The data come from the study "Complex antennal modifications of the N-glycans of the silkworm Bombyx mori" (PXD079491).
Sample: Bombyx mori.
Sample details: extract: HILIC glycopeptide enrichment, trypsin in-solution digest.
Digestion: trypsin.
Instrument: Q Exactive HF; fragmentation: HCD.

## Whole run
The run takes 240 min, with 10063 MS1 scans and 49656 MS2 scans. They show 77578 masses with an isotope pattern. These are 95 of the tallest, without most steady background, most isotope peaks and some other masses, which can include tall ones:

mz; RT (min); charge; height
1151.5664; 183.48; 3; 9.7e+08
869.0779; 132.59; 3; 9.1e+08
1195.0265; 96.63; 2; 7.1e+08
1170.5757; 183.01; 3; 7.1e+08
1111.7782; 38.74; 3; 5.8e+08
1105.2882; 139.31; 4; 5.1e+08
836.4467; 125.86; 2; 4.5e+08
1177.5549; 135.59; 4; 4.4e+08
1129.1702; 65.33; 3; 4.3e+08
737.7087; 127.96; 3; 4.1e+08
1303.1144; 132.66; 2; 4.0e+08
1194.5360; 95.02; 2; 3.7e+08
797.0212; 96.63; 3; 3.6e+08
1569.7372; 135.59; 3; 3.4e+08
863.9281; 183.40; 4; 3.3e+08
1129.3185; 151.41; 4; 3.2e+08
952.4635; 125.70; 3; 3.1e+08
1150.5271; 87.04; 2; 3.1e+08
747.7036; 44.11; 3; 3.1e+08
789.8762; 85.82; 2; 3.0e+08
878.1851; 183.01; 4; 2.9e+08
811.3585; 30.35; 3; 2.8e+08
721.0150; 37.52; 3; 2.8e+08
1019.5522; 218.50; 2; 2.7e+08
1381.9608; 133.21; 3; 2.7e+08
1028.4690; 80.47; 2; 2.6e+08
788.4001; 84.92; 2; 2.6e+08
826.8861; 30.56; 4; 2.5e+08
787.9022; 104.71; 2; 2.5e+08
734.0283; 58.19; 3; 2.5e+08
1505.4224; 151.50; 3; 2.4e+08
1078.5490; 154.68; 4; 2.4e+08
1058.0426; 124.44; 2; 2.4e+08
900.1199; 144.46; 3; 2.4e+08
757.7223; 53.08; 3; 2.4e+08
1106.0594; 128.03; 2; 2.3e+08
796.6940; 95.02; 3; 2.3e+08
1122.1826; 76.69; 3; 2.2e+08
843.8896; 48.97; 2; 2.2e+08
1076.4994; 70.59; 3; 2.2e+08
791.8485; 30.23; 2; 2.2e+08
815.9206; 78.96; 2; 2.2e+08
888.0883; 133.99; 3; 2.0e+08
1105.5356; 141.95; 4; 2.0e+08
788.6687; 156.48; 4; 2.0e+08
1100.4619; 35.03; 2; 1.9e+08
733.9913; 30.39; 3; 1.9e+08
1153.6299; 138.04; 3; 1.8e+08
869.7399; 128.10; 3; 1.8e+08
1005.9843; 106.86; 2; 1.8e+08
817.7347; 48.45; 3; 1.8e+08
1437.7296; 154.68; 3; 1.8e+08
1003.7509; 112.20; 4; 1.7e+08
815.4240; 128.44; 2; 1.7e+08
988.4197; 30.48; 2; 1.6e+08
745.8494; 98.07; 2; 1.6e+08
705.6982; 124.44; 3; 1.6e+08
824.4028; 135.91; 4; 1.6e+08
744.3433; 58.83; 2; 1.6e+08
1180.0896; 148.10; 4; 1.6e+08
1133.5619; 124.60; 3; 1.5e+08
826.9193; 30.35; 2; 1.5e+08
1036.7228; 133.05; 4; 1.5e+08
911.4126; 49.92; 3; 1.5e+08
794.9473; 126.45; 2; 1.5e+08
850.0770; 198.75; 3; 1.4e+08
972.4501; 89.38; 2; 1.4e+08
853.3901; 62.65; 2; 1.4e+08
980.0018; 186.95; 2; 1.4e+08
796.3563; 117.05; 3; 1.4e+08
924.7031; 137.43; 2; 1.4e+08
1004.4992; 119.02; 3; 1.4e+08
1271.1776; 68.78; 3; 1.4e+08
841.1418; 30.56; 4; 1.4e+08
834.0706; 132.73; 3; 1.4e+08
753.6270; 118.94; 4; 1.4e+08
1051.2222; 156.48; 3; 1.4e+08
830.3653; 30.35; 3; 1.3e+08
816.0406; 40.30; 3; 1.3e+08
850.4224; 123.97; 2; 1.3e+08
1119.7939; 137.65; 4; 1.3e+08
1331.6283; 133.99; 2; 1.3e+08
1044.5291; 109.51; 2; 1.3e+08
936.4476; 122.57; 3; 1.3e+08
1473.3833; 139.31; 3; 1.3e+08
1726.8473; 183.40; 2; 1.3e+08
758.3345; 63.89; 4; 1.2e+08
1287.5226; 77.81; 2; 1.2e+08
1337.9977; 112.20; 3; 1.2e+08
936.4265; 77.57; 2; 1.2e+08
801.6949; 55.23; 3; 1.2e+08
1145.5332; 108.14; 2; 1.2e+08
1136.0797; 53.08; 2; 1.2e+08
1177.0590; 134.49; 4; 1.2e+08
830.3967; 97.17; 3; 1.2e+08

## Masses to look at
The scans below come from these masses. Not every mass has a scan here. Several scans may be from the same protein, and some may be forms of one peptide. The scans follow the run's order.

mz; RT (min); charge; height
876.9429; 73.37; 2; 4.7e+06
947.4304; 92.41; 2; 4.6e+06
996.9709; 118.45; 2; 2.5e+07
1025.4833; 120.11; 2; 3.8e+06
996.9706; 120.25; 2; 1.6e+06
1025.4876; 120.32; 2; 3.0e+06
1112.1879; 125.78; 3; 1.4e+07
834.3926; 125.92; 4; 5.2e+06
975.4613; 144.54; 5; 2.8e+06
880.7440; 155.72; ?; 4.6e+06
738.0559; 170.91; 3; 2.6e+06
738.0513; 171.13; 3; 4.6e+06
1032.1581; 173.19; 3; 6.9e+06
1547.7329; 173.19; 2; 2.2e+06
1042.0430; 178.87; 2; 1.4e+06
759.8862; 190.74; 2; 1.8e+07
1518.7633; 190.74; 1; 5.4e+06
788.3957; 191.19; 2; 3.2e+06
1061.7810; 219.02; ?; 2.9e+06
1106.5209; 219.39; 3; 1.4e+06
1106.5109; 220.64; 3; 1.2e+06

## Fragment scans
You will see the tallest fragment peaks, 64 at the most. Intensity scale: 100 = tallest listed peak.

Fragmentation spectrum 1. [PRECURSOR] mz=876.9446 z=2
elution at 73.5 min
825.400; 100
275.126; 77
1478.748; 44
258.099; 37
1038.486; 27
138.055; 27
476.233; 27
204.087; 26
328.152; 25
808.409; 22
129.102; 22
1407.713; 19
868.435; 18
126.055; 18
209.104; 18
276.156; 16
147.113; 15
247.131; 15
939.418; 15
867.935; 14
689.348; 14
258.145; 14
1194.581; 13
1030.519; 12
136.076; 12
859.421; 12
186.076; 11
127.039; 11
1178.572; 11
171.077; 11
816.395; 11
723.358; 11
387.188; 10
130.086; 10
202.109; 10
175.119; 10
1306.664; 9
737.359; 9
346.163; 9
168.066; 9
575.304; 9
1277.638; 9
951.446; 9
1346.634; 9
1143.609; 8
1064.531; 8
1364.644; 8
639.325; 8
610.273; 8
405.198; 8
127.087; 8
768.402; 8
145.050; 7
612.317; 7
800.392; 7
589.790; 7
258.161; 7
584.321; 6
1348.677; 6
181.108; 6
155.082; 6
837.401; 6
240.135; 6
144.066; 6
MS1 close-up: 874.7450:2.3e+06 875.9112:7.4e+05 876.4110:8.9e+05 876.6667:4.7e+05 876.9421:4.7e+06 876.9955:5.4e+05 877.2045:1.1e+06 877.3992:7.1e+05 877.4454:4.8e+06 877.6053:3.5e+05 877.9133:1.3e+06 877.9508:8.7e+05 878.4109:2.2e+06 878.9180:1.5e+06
Leading candidate: HHATYINNLNVAEEK, 99%
Annotated peaks: 147.113 y1 | 276.156 y2 | 405.198 y3 | 476.233 y4 | 575.304 y5 | 689.348 y6 | 1030.519 y9 | 1143.609 y10 | 1306.664 y11 | 1407.713 y12 | 1478.748 y13 | 808.409 y14++ | 275.126 b2 | 346.163 b3 | 610.273 b5 | 723.358 b6 | 837.401 b7 | 951.446 b8 | 1064.531 b9 | 1178.572 b10 | 589.790 b10++ | 1277.638 b11 | 639.325 b11++ | 1348.677 b12 | 129.102 y1-H2O | 130.086 y1-NH3 | 258.145 y2-H2O | 387.188 y3-H2O | 328.152 b3-H2O | 247.131 a2 | 867.935 precursor-H2O++ | 181.108 int. HA-CO | 209.104 int. HA | 136.076 Y immonium | 868.435 precursor-H2O++ isotope

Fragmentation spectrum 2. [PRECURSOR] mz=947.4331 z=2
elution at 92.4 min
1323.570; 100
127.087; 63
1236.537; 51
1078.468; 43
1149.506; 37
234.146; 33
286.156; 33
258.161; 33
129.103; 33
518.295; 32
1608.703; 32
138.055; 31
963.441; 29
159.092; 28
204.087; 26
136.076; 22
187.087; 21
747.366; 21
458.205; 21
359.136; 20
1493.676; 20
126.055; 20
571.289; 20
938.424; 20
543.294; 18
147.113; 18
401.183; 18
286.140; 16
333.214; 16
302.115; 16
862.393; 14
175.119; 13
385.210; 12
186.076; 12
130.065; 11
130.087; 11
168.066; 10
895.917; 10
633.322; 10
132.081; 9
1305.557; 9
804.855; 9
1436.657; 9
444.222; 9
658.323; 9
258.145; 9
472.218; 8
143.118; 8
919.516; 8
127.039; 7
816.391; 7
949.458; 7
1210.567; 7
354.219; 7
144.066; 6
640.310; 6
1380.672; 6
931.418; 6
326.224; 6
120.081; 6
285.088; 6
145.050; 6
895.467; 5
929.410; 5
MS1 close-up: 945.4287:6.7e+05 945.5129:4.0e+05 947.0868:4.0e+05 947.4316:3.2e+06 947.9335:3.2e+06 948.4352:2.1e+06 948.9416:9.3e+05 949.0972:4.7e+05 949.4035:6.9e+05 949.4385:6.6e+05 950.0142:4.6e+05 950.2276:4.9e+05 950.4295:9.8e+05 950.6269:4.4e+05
Leading candidate: VWDGLSSADTDNDGQVSK, 99%
Annotated peaks: 147.113 y1 | 234.146 y2 | 333.214 y3 | 518.295 y5 | 633.322 y6 | 747.366 y7 | 862.393 y8 | 963.441 y9 | 1078.468 y10 | 1149.506 y11 | 1236.537 y12 | 1323.570 y13 | 1436.657 y14 | 1493.676 y15 | 1608.703 y16 | 804.855 y16++ | 286.156 b2 | 401.183 b3 | 458.205 b4 | 571.289 b5 | 658.323 b6 | 816.391 b8 | 931.418 b9 | 129.103 y1-H2O | 130.087 y1-NH3 | 1305.557 y13-H2O | 640.310 b6-H2O | 258.161 a2 | 543.294 a5 | 938.424 precursor-H2O++ | 258.145 int. GLS | 286.140 int. DGL | 302.115 int. WD | 359.136 int. WDG | 472.218 int. WDGL | 159.092 W immonium

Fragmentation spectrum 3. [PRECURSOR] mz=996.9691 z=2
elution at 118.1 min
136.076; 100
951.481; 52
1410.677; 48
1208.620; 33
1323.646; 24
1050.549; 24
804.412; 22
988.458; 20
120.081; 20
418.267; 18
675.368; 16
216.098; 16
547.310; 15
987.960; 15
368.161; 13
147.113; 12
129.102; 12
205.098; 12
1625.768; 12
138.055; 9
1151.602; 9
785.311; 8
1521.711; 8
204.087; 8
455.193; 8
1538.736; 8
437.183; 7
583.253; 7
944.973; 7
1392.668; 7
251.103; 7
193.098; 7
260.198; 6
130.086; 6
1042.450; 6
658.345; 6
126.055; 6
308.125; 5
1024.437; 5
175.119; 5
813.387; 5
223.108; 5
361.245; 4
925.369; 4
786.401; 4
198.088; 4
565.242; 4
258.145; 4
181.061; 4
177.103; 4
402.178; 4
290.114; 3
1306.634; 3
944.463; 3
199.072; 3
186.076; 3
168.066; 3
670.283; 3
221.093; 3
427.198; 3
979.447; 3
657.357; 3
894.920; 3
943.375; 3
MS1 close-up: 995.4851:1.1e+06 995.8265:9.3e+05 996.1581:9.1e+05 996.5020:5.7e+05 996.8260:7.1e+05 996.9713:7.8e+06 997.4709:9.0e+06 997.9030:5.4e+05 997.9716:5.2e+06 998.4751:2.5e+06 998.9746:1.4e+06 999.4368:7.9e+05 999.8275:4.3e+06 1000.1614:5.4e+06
Leading candidate: FGYSQSDGTVFEQEGTLK, 99%
Annotated peaks: 147.113 y1 | 260.198 y2 | 361.245 y3 | 418.267 y4 | 547.310 y5 | 675.368 y6 | 804.412 y7 | 951.481 y8 | 1050.549 y9 | 1151.602 y10 | 1208.620 y11 | 1323.646 y12 | 1410.677 y13 | 1538.736 y14 | 1625.768 y15 | 813.387 y15++ | 894.920 y16++ | 205.098 b2 | 368.161 b3 | 455.193 b4 | 583.253 b5 | 670.283 b6 | 785.311 b7 | 943.375 b9 | 1042.450 b10 | 129.102 y1-H2O | 130.086 y1-NH3 | 657.357 y6-H2O | 658.345 y6-NH3 | 786.401 y7-H2O | 1392.668 y13-H2O | 1521.711 y14-NH3 | 437.183 b4-H2O | 565.242 b5-H2O | 925.369 b9-H2O | 1024.437 b10-H2O | 177.103 a2 | 427.198 a4 | 987.960 precursor-H2O++ | 988.458 precursor-NH3++ | 193.098 int. GY-CO | 198.088 int. SQ-H2O | 216.098 int. SQ | 221.093 int. GY | 223.108 int. YS-CO | 251.103 int. YS | 258.145 int. GTV | 290.114 int. GYS-H2O | 308.125 int. GYS | 120.081 F immonium | 136.076 Y immonium

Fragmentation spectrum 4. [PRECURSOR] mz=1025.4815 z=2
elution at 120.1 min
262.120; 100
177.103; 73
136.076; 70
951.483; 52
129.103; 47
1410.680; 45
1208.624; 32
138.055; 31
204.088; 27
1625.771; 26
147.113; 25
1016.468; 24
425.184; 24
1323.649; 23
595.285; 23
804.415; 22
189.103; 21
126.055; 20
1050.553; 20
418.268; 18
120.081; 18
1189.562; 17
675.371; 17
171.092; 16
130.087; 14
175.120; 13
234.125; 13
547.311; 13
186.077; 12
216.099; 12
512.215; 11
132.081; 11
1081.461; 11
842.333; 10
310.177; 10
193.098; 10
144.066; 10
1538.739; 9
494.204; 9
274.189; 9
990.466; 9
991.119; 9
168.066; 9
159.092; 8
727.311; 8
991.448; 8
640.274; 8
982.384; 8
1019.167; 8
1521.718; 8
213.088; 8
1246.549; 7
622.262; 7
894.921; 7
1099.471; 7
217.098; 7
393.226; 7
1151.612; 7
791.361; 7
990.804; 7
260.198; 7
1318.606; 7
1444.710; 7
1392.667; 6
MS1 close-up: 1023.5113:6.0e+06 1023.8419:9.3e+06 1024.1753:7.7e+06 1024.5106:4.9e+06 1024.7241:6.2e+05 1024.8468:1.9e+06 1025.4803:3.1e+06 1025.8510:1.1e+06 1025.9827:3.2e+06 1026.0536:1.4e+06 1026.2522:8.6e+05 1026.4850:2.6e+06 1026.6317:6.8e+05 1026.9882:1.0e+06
Leading candidate: [Carbamidomethyl]-FGYSQSDGTVFEQEGTLK, 45%
Annotated peaks: 147.113 y1 | 260.198 y2 | 418.268 y4 | 547.311 y5 | 675.371 y6 | 804.415 y7 | 951.483 y8 | 1050.553 y9 | 1208.624 y11 | 1323.649 y12 | 1410.680 y13 | 1538.739 y14 | 1625.771 y15 | 894.921 y16++ | 262.120 b2 | 425.184 b3 | 512.215 b4 | 640.274 b5 | 727.311 b6 | 842.333 b7 | 1099.471 b10 | 1246.549 b11 | 129.103 y1-H2O | 130.087 y1-NH3 | 1392.667 y13-H2O | 1521.718 y14-NH3 | 494.204 b4-H2O | 622.262 b5-H2O | 1081.461 b10-H2O | 177.103 a1 | 234.125 a2 | 1016.468 precursor-H2O++ | 216.099 int. SQ | 120.081 F immonium | 136.076 Y immonium

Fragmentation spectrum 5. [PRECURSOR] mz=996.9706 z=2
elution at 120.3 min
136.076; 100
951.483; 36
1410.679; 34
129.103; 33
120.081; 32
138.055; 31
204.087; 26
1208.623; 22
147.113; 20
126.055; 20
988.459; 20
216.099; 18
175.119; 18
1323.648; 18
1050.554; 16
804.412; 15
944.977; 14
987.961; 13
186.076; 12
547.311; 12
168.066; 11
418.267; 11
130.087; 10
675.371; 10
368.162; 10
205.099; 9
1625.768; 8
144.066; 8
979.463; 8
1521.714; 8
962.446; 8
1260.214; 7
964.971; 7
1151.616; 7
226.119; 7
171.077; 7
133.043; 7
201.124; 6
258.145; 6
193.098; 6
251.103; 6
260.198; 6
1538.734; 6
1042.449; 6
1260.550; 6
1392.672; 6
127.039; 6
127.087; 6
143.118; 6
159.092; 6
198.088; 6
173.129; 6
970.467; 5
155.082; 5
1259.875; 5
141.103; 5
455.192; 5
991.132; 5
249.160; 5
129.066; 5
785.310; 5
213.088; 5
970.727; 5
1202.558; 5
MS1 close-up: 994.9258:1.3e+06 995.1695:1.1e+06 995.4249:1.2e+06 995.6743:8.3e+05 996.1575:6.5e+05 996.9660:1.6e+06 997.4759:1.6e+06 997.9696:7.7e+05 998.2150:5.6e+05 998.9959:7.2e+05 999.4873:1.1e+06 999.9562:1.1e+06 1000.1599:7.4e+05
Same precursor as scan 3, but 2 min later. Shared peaks include scan 3's y7, y8, y9, y11, y12, y13, y14 and y15.
Leading candidate: FGYSQSDGTVFEQEGTLK, 99%
Annotated peaks: 147.113 y1 | 260.198 y2 | 418.267 y4 | 547.311 y5 | 675.371 y6 | 804.412 y7 | 951.483 y8 | 1050.554 y9 | 1208.623 y11 | 1323.648 y12 | 1410.679 y13 | 1538.734 y14 | 1625.768 y15 | 205.099 b2 | 368.162 b3 | 455.192 b4 | 785.310 b7 | 1042.449 b10 | 129.103 y1-H2O | 130.087 y1-NH3 | 1392.672 y13-H2O | 1521.714 y14-NH3 | 987.961 precursor-H2O++ | 988.459 precursor-NH3++ | 173.129 int. TV-CO | 198.088 int. SQ-H2O | 201.124 int. TV | 216.099 int. SQ | 251.103 int. YS | 258.145 int. GTV | 120.081 F immonium | 136.076 Y immonium

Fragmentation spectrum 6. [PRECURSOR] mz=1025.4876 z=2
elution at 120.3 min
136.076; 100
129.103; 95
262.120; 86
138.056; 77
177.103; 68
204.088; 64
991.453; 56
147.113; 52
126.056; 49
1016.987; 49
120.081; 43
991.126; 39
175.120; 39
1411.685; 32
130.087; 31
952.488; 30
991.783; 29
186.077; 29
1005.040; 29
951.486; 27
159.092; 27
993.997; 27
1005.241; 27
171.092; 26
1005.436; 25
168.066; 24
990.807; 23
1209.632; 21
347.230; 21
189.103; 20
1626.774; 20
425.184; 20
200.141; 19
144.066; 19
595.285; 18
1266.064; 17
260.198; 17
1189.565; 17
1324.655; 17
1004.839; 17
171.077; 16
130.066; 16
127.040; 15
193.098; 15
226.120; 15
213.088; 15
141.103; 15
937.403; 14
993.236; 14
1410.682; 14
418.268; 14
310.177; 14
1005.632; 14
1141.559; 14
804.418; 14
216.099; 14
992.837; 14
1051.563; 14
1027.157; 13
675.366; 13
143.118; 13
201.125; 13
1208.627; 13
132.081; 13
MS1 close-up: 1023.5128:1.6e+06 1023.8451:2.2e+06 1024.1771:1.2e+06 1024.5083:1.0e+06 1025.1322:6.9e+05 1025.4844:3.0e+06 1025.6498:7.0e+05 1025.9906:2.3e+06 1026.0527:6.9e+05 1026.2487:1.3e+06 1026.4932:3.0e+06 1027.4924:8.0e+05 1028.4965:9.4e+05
Relative to scan 5, this peptide measures about 57.03 Da heavier. Recurring here: scan 5's y1, y2, y4, y6, y7, y8, y11 and y13.
Leading candidate: [Carbamidomethyl]-FGYSQSDGTVFEQEGTLK, 75%
Annotated peaks: 147.113 y1 | 260.198 y2 | 418.268 y4 | 675.366 y6 | 804.418 y7 | 951.486 y8 | 1208.627 y11 | 1410.682 y13 | 262.120 b2 | 425.184 b3 | 129.103 y1-H2O | 130.087 y1-NH3 | 177.103 a1 | 120.081 F immonium | 136.076 Y immonium | 952.488 y8 isotope

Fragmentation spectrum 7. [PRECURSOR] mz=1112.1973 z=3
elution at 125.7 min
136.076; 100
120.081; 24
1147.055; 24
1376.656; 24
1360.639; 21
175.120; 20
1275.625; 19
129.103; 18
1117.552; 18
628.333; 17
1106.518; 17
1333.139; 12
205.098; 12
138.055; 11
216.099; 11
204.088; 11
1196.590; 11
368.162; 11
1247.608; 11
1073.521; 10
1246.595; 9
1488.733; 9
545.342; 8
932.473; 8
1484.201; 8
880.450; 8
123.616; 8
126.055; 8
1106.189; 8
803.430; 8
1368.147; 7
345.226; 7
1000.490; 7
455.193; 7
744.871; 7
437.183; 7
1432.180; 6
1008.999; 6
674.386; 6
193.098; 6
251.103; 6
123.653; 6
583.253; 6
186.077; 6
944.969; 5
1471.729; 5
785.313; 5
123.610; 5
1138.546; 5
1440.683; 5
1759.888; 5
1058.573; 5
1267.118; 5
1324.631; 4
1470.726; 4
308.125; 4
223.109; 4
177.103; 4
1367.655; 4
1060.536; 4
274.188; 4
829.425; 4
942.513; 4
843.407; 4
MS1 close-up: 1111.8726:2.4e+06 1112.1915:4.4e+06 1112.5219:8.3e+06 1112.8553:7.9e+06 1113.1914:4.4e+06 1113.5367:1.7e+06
Relative to scan 5, the neutral mass is about 1341.64 Da heavier. The peaks in common include that scan's b2, b3, b4 and b7. Shifted by that mass: scan 5's y1 to 1488.733 (y13 here), y4 to 1759.888 (y16 here).
Leading candidate: FGYSQSDGTVFEQEGTLKNEGQEEESLAVR, 99%
Annotated peaks: 175.120 y1 | 274.188 y2 | 345.226 y3 | 545.342 y5 | 674.386 y6 | 803.430 y7 | 932.473 y8 | 1060.536 y9 | 1117.552 y10 | 1246.595 y11 | 1360.639 y12 | 1488.733 y13 | 744.871 y13++ | 1759.888 y16 | 880.450 y16++ | 944.969 y17++ | 1008.999 y18++ | 1073.521 y19++ | 1147.055 y20++ | 1196.590 y21++ | 1275.625 y23++ | 1333.139 y24++ | 1376.656 y25++ | 1440.683 y26++ | 1484.201 y27++ | 205.098 b2 | 368.162 b3 | 455.193 b4 | 583.253 b5 | 785.313 b7 | 1470.726 y13-H2O | 1000.490 y18-NH3++ | 1138.546 y20-NH3++ | 1267.118 y23-NH3++ | 1324.631 y24-NH3++ | 1367.655 y25-H2O++ | 1368.147 y25-NH3++ | 1432.180 y26-NH3++ | 437.183 b4-H2O | 177.103 a2 | 1106.189 precursor-H2O+++ | 1106.518 precursor-NH3+++ | 216.099 int. SQ | 223.109 int. YS-CO | 251.103 int. YS | 308.125 int. GYS | 120.081 F immonium | 136.076 Y immonium | 1247.608 y11 isotope | 1471.729 y13-H2O isotope

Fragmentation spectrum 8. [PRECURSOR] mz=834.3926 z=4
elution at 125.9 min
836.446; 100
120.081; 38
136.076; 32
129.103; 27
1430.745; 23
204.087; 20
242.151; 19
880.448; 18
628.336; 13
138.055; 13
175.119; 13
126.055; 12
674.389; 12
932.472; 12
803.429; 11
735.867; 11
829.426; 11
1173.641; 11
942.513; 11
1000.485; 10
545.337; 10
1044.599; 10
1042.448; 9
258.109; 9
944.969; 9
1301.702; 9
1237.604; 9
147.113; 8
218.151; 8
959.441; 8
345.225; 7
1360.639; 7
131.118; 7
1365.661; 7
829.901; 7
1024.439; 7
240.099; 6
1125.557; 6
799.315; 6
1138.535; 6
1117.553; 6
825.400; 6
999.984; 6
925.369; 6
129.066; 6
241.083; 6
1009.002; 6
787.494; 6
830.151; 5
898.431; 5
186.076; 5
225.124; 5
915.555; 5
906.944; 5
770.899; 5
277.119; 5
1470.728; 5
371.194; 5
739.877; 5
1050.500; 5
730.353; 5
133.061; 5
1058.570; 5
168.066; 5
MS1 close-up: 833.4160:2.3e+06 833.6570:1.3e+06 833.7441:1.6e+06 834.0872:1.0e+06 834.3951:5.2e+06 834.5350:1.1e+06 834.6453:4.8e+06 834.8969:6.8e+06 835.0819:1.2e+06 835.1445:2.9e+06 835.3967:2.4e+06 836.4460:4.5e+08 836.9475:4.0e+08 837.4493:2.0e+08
Same neutral mass as scan 7, in a different charge state and at about the same time. The peaks in common include scan 7's y6, y7, y8, y10, y12, y16++, y17++ and y18++.
Leading candidate: FGYSQSDGTVFEQEGTLKNEGQEEESLAVR, 90%
Annotated peaks: 175.119 y1 | 345.225 y3 | 545.337 y5 | 674.389 y6 | 803.429 y7 | 932.472 y8 | 1117.553 y10 | 1360.639 y12 | 880.448 y16++ | 944.969 y17++ | 1009.002 y18++ | 1042.448 b10 | 1470.728 y13-H2O | 735.867 y13-H2O++ | 1000.485 y18-NH3++ | 1138.535 y20-NH3++ | 925.369 b9-H2O | 1024.439 b10-H2O | 120.081 F immonium | 136.076 Y immonium

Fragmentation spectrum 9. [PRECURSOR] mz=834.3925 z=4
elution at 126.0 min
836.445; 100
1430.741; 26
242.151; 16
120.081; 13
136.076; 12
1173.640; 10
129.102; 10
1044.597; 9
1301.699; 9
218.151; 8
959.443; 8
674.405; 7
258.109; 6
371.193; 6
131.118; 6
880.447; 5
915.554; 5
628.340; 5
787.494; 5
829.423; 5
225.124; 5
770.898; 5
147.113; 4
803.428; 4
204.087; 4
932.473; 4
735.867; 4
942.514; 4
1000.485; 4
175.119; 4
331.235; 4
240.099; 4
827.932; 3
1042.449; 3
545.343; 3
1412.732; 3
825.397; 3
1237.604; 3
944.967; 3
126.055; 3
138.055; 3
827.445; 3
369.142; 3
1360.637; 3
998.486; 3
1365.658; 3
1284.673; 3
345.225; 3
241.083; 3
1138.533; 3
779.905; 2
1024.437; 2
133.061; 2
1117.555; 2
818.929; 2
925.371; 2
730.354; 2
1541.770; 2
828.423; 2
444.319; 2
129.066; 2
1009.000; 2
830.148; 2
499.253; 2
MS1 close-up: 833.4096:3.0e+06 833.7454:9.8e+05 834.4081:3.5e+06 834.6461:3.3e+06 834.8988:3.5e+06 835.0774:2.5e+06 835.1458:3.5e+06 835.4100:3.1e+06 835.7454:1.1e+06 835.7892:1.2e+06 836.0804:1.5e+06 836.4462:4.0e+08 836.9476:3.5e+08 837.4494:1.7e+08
The same precursor as scan 8 and at about the same time. The peaks in common include scan 8's y5, y7, y8, y10, y12, y16++, y17++ and y18++.
Leading candidate: FGYSQSDGTVFEQEGTLKNEGQEEESLAVR, 90%
Annotated peaks: 175.119 y1 | 345.225 y3 | 545.343 y5 | 803.428 y7 | 932.473 y8 | 1117.555 y10 | 1360.637 y12 | 880.447 y16++ | 944.967 y17++ | 1009.000 y18++ | 1042.449 b10 | 735.867 y13-H2O++ | 1000.485 y18-NH3++ | 1138.533 y20-NH3++ | 925.371 b9-H2O | 1024.437 b10-H2O | 120.081 F immonium | 136.076 Y immonium

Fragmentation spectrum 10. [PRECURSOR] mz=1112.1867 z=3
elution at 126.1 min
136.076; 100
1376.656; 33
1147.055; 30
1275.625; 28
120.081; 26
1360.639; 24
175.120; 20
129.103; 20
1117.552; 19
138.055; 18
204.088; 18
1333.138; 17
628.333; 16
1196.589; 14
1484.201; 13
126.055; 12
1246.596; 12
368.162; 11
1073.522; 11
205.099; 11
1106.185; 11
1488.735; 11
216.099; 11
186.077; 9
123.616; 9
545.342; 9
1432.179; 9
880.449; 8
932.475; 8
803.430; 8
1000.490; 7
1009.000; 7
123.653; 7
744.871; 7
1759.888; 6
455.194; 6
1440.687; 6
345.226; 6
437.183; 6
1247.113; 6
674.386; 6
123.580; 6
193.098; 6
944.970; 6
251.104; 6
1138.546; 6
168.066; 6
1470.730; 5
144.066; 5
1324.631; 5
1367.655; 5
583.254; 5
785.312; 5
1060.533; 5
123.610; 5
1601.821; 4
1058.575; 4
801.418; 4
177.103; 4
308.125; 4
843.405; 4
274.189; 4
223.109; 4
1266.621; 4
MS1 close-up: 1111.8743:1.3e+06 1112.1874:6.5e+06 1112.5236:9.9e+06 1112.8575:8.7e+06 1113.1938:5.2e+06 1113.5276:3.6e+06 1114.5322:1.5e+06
The same neutral mass as scan 9, at another charge and at about the same time. The peaks in common include scan 9's y5, y7, y8, y10, y12, y16++, y17++ and y18++.
Leading candidate: FGYSQSDGTVFEQEGTLKNEGQEEESLAVR, 99%
Annotated peaks: 175.120 y1 | 274.189 y2 | 345.226 y3 | 545.342 y5 | 674.386 y6 | 803.430 y7 | 932.475 y8 | 1060.533 y9 | 1117.552 y10 | 1246.596 y11 | 1360.639 y12 | 1488.735 y13 | 744.871 y13++ | 1601.821 y14 | 801.418 y14++ | 1759.888 y16 | 880.449 y16++ | 944.970 y17++ | 1009.000 y18++ | 1073.522 y19++ | 1147.055 y20++ | 1196.589 y21++ | 1247.113 y22++ | 1275.625 y23++ | 1333.138 y24++ | 1376.656 y25++ | 1440.687 y26++ | 1484.201 y27++ | 205.099 b2 | 368.162 b3 | 455.194 b4 | 583.254 b5 | 785.312 b7 | 1470.730 y13-H2O | 1000.490 y18-NH3++ | 1138.546 y20-NH3++ | 1266.621 y23-H2O++ | 1324.631 y24-NH3++ | 1367.655 y25-H2O++ | 1432.179 y26-NH3++ | 437.183 b4-H2O | 177.103 a2 | 1106.185 precursor-H2O+++ | 216.099 int. SQ | 223.109 int. YS-CO | 251.104 int. YS | 308.125 int. GYS | 120.081 F immonium | 136.076 Y immonium

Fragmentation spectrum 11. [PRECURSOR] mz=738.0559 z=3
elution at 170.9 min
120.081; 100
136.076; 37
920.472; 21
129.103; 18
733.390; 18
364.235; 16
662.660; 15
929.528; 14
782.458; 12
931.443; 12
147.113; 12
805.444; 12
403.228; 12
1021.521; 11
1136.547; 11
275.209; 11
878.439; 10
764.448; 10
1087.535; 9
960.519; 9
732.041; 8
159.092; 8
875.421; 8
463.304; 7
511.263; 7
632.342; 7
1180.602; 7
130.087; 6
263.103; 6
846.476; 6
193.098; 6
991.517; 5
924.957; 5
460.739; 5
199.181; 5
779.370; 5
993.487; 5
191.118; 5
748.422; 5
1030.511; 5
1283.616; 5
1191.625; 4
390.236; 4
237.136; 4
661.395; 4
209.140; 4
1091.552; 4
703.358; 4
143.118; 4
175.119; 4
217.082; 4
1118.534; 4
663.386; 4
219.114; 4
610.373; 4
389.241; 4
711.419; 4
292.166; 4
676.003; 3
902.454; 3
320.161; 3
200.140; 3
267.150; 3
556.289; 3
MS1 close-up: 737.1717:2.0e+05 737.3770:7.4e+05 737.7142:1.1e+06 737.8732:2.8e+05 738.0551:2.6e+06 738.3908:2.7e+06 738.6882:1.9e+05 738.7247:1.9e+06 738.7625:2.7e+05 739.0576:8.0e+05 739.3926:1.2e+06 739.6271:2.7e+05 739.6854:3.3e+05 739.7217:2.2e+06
Leading candidate: LLHVFTAFFDTN[Deamidated]GSGTIDKK, 99%
Annotated peaks: 147.113 y1 | 275.209 y2 | 390.236 y3 | 661.395 y6 | 748.422 y7 | 805.444 y8 | 403.228 y8++ | 920.472 y9 | 460.739 y9++ | 1021.521 y10 | 511.263 y10++ | 1136.547 y11 | 1283.616 y12 | 875.421 y16++ | 924.957 y17++ | 993.487 y18++ | 662.660 y18+++ | 364.235 b3 | 463.304 b4 | 610.373 b5 | 711.419 b6 | 782.458 b7 | 929.528 b8 | 1191.625 b10 | 129.103 y1-H2O | 130.087 y1-NH3 | 902.454 y9-H2O | 1118.534 y11-H2O | 764.448 b7-H2O | 199.181 a2 | 732.041 precursor-H2O+++ | 191.118 int. AF-CO | 209.140 int. HV-CO | 217.082 int. DT | 219.114 int. AF | 237.136 int. HV | 263.103 int. FD | 320.161 int. FTA | 120.081 F immonium

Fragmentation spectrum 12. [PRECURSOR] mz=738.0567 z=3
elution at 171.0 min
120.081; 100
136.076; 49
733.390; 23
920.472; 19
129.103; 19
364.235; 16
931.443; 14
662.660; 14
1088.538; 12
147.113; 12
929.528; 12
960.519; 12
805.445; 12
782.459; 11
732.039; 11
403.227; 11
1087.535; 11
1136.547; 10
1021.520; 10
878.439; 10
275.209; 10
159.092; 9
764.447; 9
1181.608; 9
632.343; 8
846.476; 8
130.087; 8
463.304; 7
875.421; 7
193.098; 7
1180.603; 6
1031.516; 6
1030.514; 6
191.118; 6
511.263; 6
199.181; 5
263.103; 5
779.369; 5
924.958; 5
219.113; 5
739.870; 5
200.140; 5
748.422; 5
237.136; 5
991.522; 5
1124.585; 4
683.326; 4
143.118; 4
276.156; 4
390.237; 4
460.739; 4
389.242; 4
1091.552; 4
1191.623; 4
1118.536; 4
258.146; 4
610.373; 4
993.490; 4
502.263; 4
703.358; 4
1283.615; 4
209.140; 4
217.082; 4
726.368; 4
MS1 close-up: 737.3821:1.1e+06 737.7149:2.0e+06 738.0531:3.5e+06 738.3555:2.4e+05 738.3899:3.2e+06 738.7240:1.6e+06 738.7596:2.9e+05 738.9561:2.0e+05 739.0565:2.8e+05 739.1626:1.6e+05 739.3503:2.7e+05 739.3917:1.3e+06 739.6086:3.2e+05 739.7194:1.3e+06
Same precursor as scan 11 and at about the same time. Shared peaks include that scan's y10, y10++, y11, y12, y16++, y17++, y18++ and y18+++.
Leading candidate: LLHVFTAFFDTN[Deamidated]GSGTIDKK, 99%
Annotated peaks: 147.113 y1 | 275.209 y2 | 390.237 y3 | 748.422 y7 | 805.445 y8 | 403.227 y8++ | 920.472 y9 | 460.739 y9++ | 1021.520 y10 | 511.263 y10++ | 1136.547 y11 | 1283.615 y12 | 875.421 y16++ | 924.958 y17++ | 993.490 y18++ | 662.660 y18+++ | 364.235 b3 | 463.304 b4 | 610.373 b5 | 782.459 b7 | 929.528 b8 | 1191.623 b10 | 129.103 y1-H2O | 130.087 y1-NH3 | 502.263 y10-H2O++ | 1118.536 y11-H2O | 764.447 b7-H2O | 199.181 a2 | 191.118 int. AF-CO | 209.140 int. HV-CO | 217.082 int. DT | 219.113 int. AF | 237.136 int. HV | 263.103 int. FD | 120.081 F immonium

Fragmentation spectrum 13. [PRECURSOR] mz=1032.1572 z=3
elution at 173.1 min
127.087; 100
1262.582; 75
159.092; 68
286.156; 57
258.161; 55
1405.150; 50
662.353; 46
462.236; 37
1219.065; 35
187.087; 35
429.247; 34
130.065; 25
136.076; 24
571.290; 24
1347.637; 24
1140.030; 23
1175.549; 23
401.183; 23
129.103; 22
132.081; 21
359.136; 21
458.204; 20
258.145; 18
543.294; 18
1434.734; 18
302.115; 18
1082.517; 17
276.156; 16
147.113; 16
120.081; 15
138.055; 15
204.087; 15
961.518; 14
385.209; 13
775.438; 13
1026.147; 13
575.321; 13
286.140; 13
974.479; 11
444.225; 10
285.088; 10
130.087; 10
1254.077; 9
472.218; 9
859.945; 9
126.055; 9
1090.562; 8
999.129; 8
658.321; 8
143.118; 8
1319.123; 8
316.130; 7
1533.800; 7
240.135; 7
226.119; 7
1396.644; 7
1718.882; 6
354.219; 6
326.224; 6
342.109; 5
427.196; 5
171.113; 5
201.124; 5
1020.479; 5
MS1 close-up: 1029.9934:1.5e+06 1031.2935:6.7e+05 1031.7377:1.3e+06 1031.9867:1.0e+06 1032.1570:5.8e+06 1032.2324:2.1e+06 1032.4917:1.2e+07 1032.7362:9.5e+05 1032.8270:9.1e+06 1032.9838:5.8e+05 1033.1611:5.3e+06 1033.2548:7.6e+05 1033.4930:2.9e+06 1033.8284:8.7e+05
Relative to scan 2, this peptide measures about 1200.60 Da heavier. Shared peaks include that scan's b2, b3, b4, b5, b6 and y1. Shifted by that mass, divided by the ion's charge: scan 2's y2 to 1434.734 (y11 here), y3 to 1533.800 (y12 here), y5 to 1718.882 (y14 here), y16++ to 1405.150 (y25++ here).
Leading candidate: VWDGLSSADTDNDGQVSKEEWISLWEK, 99%
Annotated peaks: 147.113 y1 | 276.156 y2 | 462.236 y3 | 575.321 y4 | 662.353 y5 | 775.438 y6 | 961.518 y7 | 1090.562 y8 | 1434.734 y11 | 1533.800 y12 | 1718.882 y14 | 859.945 y14++ | 974.479 y16++ | 1082.517 y18++ | 1140.030 y19++ | 1175.549 y20++ | 1219.065 y21++ | 1262.582 y22++ | 1319.123 y23++ | 1347.637 y24++ | 1405.150 y25++ | 999.129 y26+++ | 286.156 b2 | 401.183 b3 | 458.204 b4 | 571.290 b5 | 658.321 b6 | 129.103 y1-H2O | 130.087 y1-NH3 | 258.145 y2-H2O | 444.225 y3-H2O | 1254.077 y22-NH3++ | 1396.644 y25-NH3++ | 258.161 a2 | 543.294 a5 | 1026.147 precursor-H2O+++ | 143.118 int. GL-CO | 171.113 int. GL | 201.124 int. LS | 286.140 int. DGL | 302.115 int. WD | 316.130 int. EW | 359.136 int. WDG | 472.218 int. WDGL | 159.092 W immonium

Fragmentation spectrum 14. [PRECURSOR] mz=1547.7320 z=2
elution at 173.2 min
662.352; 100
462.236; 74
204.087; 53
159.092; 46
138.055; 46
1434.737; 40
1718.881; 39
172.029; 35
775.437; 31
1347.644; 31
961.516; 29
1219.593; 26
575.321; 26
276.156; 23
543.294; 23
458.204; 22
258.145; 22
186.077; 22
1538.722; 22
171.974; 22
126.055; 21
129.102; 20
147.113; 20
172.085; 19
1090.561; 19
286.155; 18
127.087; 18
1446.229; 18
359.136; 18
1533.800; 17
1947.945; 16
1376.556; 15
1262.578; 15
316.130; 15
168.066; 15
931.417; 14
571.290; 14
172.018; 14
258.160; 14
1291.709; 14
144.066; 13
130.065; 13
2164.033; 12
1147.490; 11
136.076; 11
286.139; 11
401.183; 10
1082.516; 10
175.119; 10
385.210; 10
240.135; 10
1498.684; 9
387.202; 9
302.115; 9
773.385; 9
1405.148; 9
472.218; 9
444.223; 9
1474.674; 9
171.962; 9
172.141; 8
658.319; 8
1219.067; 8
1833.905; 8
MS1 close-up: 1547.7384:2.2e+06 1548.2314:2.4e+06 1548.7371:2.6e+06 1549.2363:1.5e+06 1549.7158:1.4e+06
Same neutral mass as scan 13, in a different charge state and at about the same time. The peaks in common include scan 13's y11, y12, y14, y18++, y21++, y22++, y24++ and y25++.
Leading candidate: VWDGLSSADTDNDGQVSKEEWISLWEK, 99%
Annotated peaks: 147.113 y1 | 276.156 y2 | 462.236 y3 | 575.321 y4 | 662.352 y5 | 775.437 y6 | 961.516 y7 | 1090.561 y8 | 1219.593 y9 | 1434.737 y11 | 1533.800 y12 | 1718.881 y14 | 1833.905 y15 | 1947.945 y16 | 2164.033 y18 | 1082.516 y18++ | 1219.067 y21++ | 1262.578 y22++ | 1347.644 y24++ | 1405.148 y25++ | 286.155 b2 | 401.183 b3 | 458.204 b4 | 571.290 b5 | 658.319 b6 | 931.417 b9 | 1147.490 b11 | 1376.556 b13 | 1474.674 b26++ | 129.102 y1-H2O | 258.145 y2-H2O | 444.223 y3-H2O | 258.160 a2 | 543.294 a5 | 1538.722 precursor-H2O++ | 286.139 int. DGL | 302.115 int. WD | 316.130 int. EW | 359.136 int. WDG | 387.202 int. WIS | 472.218 int. WDGL | 159.092 W immonium

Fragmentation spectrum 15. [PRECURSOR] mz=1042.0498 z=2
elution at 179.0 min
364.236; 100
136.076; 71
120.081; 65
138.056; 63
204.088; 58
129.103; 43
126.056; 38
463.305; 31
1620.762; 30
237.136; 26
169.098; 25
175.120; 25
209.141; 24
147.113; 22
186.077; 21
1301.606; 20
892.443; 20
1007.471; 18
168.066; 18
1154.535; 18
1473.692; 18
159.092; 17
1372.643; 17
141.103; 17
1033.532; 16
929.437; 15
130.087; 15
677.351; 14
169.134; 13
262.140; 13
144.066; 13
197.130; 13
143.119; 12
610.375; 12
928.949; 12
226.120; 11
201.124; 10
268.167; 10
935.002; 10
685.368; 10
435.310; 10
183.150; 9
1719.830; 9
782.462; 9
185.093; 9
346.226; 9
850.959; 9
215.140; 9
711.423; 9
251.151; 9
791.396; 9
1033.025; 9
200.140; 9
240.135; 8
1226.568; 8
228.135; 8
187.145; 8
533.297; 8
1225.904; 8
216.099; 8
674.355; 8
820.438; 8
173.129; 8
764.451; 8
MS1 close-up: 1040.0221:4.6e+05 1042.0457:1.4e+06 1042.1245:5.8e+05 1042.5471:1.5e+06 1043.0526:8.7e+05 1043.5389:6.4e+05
Relative to scan 11, the neutral mass is about 129.06 Da lighter. The peaks in common include that scan's b3, b4, b5, b6, b7 and y1. Shifted by that mass, divided by the ion's charge: that scan's y9 to 791.396 (y8 here), y10 to 892.443 (y9 here), y11 to 1007.471 (y10 here), y12 to 1154.535 (y11 here), y18++ to 928.949 (y17++ here).
Leading candidate: LLHVFTAFFDTNGSGTIDK, 99%
Annotated peaks: 147.113 y1 | 262.140 y2 | 533.297 y5 | 677.351 y7 | 791.396 y8 | 892.443 y9 | 1007.471 y10 | 1154.535 y11 | 1301.606 y12 | 1372.643 y13 | 1473.692 y14 | 1620.762 y15 | 1719.830 y16 | 928.949 y17++ | 364.236 b3 | 463.305 b4 | 610.375 b5 | 711.423 b6 | 782.462 b7 | 129.103 y1-H2O | 130.087 y1-NH3 | 346.226 b3-H2O | 764.451 b7-H2O | 435.310 a4 | 1033.025 precursor-H2O++ | 187.145 int. TI-CO | 197.130 int. TI-H2O | 209.141 int. HV-CO | 215.140 int. TI | 216.099 int. TN | 237.136 int. HV | 251.151 int. LH | 120.081 F immonium | 1033.532 precursor-H2O++ isotope

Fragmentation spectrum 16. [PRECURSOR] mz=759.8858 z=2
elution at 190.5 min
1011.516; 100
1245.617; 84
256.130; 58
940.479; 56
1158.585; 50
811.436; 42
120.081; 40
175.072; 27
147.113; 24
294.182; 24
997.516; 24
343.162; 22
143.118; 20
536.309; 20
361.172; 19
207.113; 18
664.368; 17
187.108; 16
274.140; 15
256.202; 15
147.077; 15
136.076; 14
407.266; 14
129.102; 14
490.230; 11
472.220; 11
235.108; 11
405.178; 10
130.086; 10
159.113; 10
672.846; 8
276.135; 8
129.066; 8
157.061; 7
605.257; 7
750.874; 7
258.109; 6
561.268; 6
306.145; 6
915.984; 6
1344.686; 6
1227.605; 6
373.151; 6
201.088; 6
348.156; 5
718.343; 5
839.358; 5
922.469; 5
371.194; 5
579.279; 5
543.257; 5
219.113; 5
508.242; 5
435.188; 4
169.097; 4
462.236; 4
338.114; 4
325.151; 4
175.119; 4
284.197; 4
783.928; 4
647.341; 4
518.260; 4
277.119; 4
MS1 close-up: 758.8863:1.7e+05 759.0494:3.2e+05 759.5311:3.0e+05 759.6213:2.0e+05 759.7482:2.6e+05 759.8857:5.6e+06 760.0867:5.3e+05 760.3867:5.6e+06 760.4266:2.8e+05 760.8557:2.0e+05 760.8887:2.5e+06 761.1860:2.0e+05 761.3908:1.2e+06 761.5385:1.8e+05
Leading candidate: SSVSFAEFQELFK, 99%
Annotated peaks: 147.113 y1 | 294.182 y2 | 407.266 y3 | 536.309 y4 | 664.368 y5 | 811.436 y6 | 940.479 y7 | 1011.516 y8 | 1158.585 y9 | 1245.617 y10 | 1344.686 y11 | 672.846 y11++ | 175.072 b2 | 274.140 b3 | 361.172 b4 | 508.242 b5 | 579.279 b6 | 129.102 y1-H2O | 130.086 y1-NH3 | 647.341 y5-NH3 | 922.469 y7-H2O | 1227.605 y10-H2O | 157.061 b2-H2O | 256.130 b3-H2O | 343.162 b4-H2O | 490.230 b5-H2O | 561.268 b6-H2O | 147.077 a2 | 750.874 precursor-H2O++ | 159.113 int. SV-CO | 169.097 int. SV-H2O | 187.108 int. SV | 201.088 int. AE | 207.113 int. SF-CO | 219.113 int. FA | 235.108 int. SF | 258.109 int. QE | 276.135 int. FQ | 277.119 int. EF | 306.145 int. SFA | 348.156 int. FAE | 371.194 int. QEL | 405.178 int. EFQ | 435.188 int. SFAE | 518.260 int. FQEL | 120.081 F immonium

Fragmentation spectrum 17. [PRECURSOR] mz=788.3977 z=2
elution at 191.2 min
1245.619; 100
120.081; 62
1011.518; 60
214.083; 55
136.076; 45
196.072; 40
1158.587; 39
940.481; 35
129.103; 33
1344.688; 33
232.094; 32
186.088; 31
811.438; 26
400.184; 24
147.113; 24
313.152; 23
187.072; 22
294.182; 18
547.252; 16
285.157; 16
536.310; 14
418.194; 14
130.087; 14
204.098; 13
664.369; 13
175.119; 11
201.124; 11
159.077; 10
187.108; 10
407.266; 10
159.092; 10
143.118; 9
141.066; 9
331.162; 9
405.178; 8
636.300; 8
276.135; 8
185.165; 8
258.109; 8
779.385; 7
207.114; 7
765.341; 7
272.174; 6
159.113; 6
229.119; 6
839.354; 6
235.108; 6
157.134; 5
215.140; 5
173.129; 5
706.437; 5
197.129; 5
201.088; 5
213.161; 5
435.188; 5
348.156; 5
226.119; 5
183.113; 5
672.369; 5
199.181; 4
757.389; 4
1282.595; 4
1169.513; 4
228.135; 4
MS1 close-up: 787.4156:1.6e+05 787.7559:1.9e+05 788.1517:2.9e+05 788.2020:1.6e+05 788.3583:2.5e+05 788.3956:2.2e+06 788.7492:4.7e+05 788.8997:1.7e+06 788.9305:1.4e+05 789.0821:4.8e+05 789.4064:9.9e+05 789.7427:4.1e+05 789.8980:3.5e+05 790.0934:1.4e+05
Relative to scan 16, this peptide measures about 57.02 Da heavier. Recurring here: scan 16's y4, y5, y6, y7, y8, y9, y10 and y11. Shifted by that mass: that scan's b2 to 232.094, b3 to 331.162, b4 to 418.194, b6 to 636.300.
Leading candidate: [Carbamidomethyl]-SSVSFAEFQELFK, 70%
Annotated peaks: 147.113 y1 | 294.182 y2 | 407.266 y3 | 536.310 y4 | 664.369 y5 | 811.438 y6 | 940.481 y7 | 1011.518 y8 | 1158.587 y9 | 1245.619 y10 | 1344.688 y11 | 232.094 b2 | 331.162 b3 | 418.194 b4 | 636.300 b6 | 765.341 b7 | 1169.513 b10 | 1282.595 b11 | 129.103 y1-H2O | 130.087 y1-NH3 | 214.083 b2-H2O | 313.152 b3-H2O | 400.184 b4-H2O | 547.252 b5-H2O | 204.098 a2 | 779.385 precursor-H2O++ | 159.113 int. SV-CO | 187.108 int. SV | 201.088 int. AE | 207.114 int. SF-CO | 235.108 int. SF | 258.109 int. QE | 276.135 int. FQ | 348.156 int. FAE | 405.178 int. EFQ | 435.188 int. SFAE | 120.081 F immonium

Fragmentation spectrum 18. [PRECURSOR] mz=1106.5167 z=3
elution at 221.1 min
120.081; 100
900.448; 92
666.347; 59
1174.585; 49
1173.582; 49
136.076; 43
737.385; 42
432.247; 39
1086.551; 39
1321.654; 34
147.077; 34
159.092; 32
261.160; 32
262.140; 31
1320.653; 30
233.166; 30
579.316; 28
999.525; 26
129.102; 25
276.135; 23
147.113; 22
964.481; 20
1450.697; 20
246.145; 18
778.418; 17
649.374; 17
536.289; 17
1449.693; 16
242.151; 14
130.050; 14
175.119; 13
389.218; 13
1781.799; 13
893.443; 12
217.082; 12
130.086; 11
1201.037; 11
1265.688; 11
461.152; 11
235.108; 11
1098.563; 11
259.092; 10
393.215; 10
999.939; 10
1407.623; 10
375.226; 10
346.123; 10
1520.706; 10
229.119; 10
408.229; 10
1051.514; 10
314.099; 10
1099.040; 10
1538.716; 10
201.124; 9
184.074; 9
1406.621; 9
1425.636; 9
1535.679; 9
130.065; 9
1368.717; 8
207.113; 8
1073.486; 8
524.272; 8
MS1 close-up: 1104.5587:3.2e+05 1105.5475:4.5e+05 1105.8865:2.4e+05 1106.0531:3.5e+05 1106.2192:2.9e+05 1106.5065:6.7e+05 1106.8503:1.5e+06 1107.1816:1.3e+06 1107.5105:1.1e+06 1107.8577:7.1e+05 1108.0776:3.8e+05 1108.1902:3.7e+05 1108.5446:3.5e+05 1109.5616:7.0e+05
Leading candidate: FIFQLEDASNDGSIDSEEFSSVYASFGLDK, 99%
Annotated peaks: 147.113 y1 | 262.140 y2 | 375.226 y3 | 432.247 y4 | 579.316 y5 | 666.347 y6 | 737.385 y7 | 900.448 y8 | 999.525 y9 | 1086.551 y10 | 1173.582 y11 | 1320.653 y12 | 1449.693 y13 | 261.160 b2 | 408.229 b3 | 536.289 b4 | 649.374 b5 | 778.418 b6 | 893.443 b7 | 964.481 b8 | 1051.514 b9 | 129.102 y1-H2O | 130.086 y1-NH3 | 1406.621 b13-H2O | 1407.623 b13-NH3 | 1520.706 b14-NH3 | 233.166 a2 | 201.124 int. SI | 207.113 int. FS-CO | 217.082 int. SE | 229.119 int. ID | 235.108 int. FS | 242.151 int. QL | 259.092 int. EE | 276.135 int. FQ | 346.123 int. SEE | 389.218 int. IFQ | 461.152 int. DSEE | 120.081 F immonium | 136.076 Y immonium | 1174.585 y11 isotope | 1321.654 y12 isotope | 1450.697 y13 isotope

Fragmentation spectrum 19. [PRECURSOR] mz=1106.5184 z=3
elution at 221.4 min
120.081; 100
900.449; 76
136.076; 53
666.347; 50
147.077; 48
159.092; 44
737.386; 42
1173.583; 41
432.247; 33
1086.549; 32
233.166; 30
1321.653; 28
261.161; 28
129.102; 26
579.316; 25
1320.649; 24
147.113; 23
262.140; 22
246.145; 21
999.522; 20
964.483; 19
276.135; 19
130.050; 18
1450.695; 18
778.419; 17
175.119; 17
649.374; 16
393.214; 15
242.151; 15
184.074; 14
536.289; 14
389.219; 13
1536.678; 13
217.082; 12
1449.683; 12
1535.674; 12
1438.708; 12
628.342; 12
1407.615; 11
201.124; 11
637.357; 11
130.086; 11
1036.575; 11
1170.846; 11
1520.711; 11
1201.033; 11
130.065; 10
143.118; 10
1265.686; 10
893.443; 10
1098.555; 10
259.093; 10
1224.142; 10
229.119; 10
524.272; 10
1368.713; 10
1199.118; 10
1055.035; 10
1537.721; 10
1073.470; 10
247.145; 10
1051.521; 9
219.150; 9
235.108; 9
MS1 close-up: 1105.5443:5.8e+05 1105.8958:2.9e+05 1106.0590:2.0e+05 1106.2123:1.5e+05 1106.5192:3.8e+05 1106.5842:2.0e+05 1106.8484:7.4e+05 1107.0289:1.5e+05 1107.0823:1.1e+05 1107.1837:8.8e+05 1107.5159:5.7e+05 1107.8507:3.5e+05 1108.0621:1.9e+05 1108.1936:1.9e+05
The same precursor as scan 18 and at about the same time. Recurring here: that scan's y6, y7, y8, y9, y10, y11, y12 and y13.
Leading candidate: FIFQLEDASNDGSIDSEEFSSVYASFGLDK, 98%
Annotated peaks: 147.113 y1 | 262.140 y2 | 432.247 y4 | 579.316 y5 | 666.347 y6 | 737.386 y7 | 900.449 y8 | 999.522 y9 | 1086.549 y10 | 1173.583 y11 | 1320.649 y12 | 1449.683 y13 | 261.161 b2 | 536.289 b4 | 649.374 b5 | 778.419 b6 | 893.443 b7 | 964.483 b8 | 1051.521 b9 | 1537.721 b14 | 129.102 y1-H2O | 130.086 y1-NH3 | 1407.615 b13-NH3 | 233.166 a2 | 201.124 int. SI | 217.082 int. SE | 229.119 int. ID | 235.108 int. FS | 242.151 int. QL | 259.093 int. EE | 276.135 int. FQ | 389.219 int. IFQ | 120.081 F immonium | 136.076 Y immonium | 1321.653 y12 isotope | 1450.695 y13 isotope

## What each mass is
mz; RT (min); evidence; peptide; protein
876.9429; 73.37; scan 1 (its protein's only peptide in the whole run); HHATYINNLNVAEEK; Superoxide dismutase (A0A8R2M4M5) (rests on one peptide)
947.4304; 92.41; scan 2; VWDGLSSADTDNDGQVSK; EF-hand domain-containing protein (A0A8R1WMR1)
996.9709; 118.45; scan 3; FGYSQSDGTVFEQEGTLK; BmorCPR28
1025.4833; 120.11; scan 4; [Carbamidomethyl]-FGYSQSDGTVFEQEGTLK (only a guess); BmorCPR28, if the peptide is right
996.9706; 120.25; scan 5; FGYSQSDGTVFEQEGTLK; BmorCPR28
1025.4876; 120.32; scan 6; [Carbamidomethyl]-FGYSQSDGTVFEQEGTLK (uncertain); BmorCPR28, if the peptide is right
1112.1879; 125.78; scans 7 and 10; FGYSQSDGTVFEQEGTLKNEGQEEESLAVR; BmorCPR28
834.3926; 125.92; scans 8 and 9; FGYSQSDGTVFEQEGTLKNEGQEEESLAVR; BmorCPR28
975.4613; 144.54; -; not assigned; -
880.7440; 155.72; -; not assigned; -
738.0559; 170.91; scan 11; LLHVFTAFFDTN[Deamidated]GSGTIDKK; EF-hand domain-containing protein (A0A8R1WMR1)
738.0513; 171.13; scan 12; LLHVFTAFFDTN[Deamidated]GSGTIDKK; EF-hand domain-containing protein (A0A8R1WMR1)
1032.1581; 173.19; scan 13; VWDGLSSADTDNDGQVSKEEWISLWEK; EF-hand domain-containing protein (A0A8R1WMR1)
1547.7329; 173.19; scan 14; VWDGLSSADTDNDGQVSKEEWISLWEK; EF-hand domain-containing protein (A0A8R1WMR1)
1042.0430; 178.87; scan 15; LLHVFTAFFDTNGSGTIDK; EF-hand domain-containing protein (A0A8R1WMR1)
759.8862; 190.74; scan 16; SSVSFAEFQELFK; EF-hand domain-containing protein (A0A8R1WMR1)
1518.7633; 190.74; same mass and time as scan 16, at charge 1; SSVSFAEFQELFK; EF-hand domain-containing protein (A0A8R1WMR1)
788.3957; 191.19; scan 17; [Carbamidomethyl]-SSVSFAEFQELFK (uncertain); EF-hand domain-containing protein (A0A8R1WMR1), if the peptide is right
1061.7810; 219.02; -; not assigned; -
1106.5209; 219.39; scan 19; FIFQLEDASNDGSIDSEEFSSVYASFGLDK; EF-hand domain-containing protein (A0A8R1WMR1)
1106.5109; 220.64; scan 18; FIFQLEDASNDGSIDSEEFSSVYASFGLDK; EF-hand domain-containing protein (A0A8R1WMR1)

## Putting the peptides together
- Scans 2, 11, 12, 13, 14, 15, 16, 18 and 19: 6 peptides of EF-hand domain-containing protein (A0A8R1WMR1). These scans cover residues 10-29, 61-87, 102-131 and 146-158 of its 179 residues. Scan 17 may belong here too.
- Scans 3, 5, 7, 8, 9 and 10: 2 peptides of Putative cuticle protein (BmorCPR28, C0H6L9). These scans cover residues 39-68 of its 114 residues. Scans 4 and 6 may belong here too.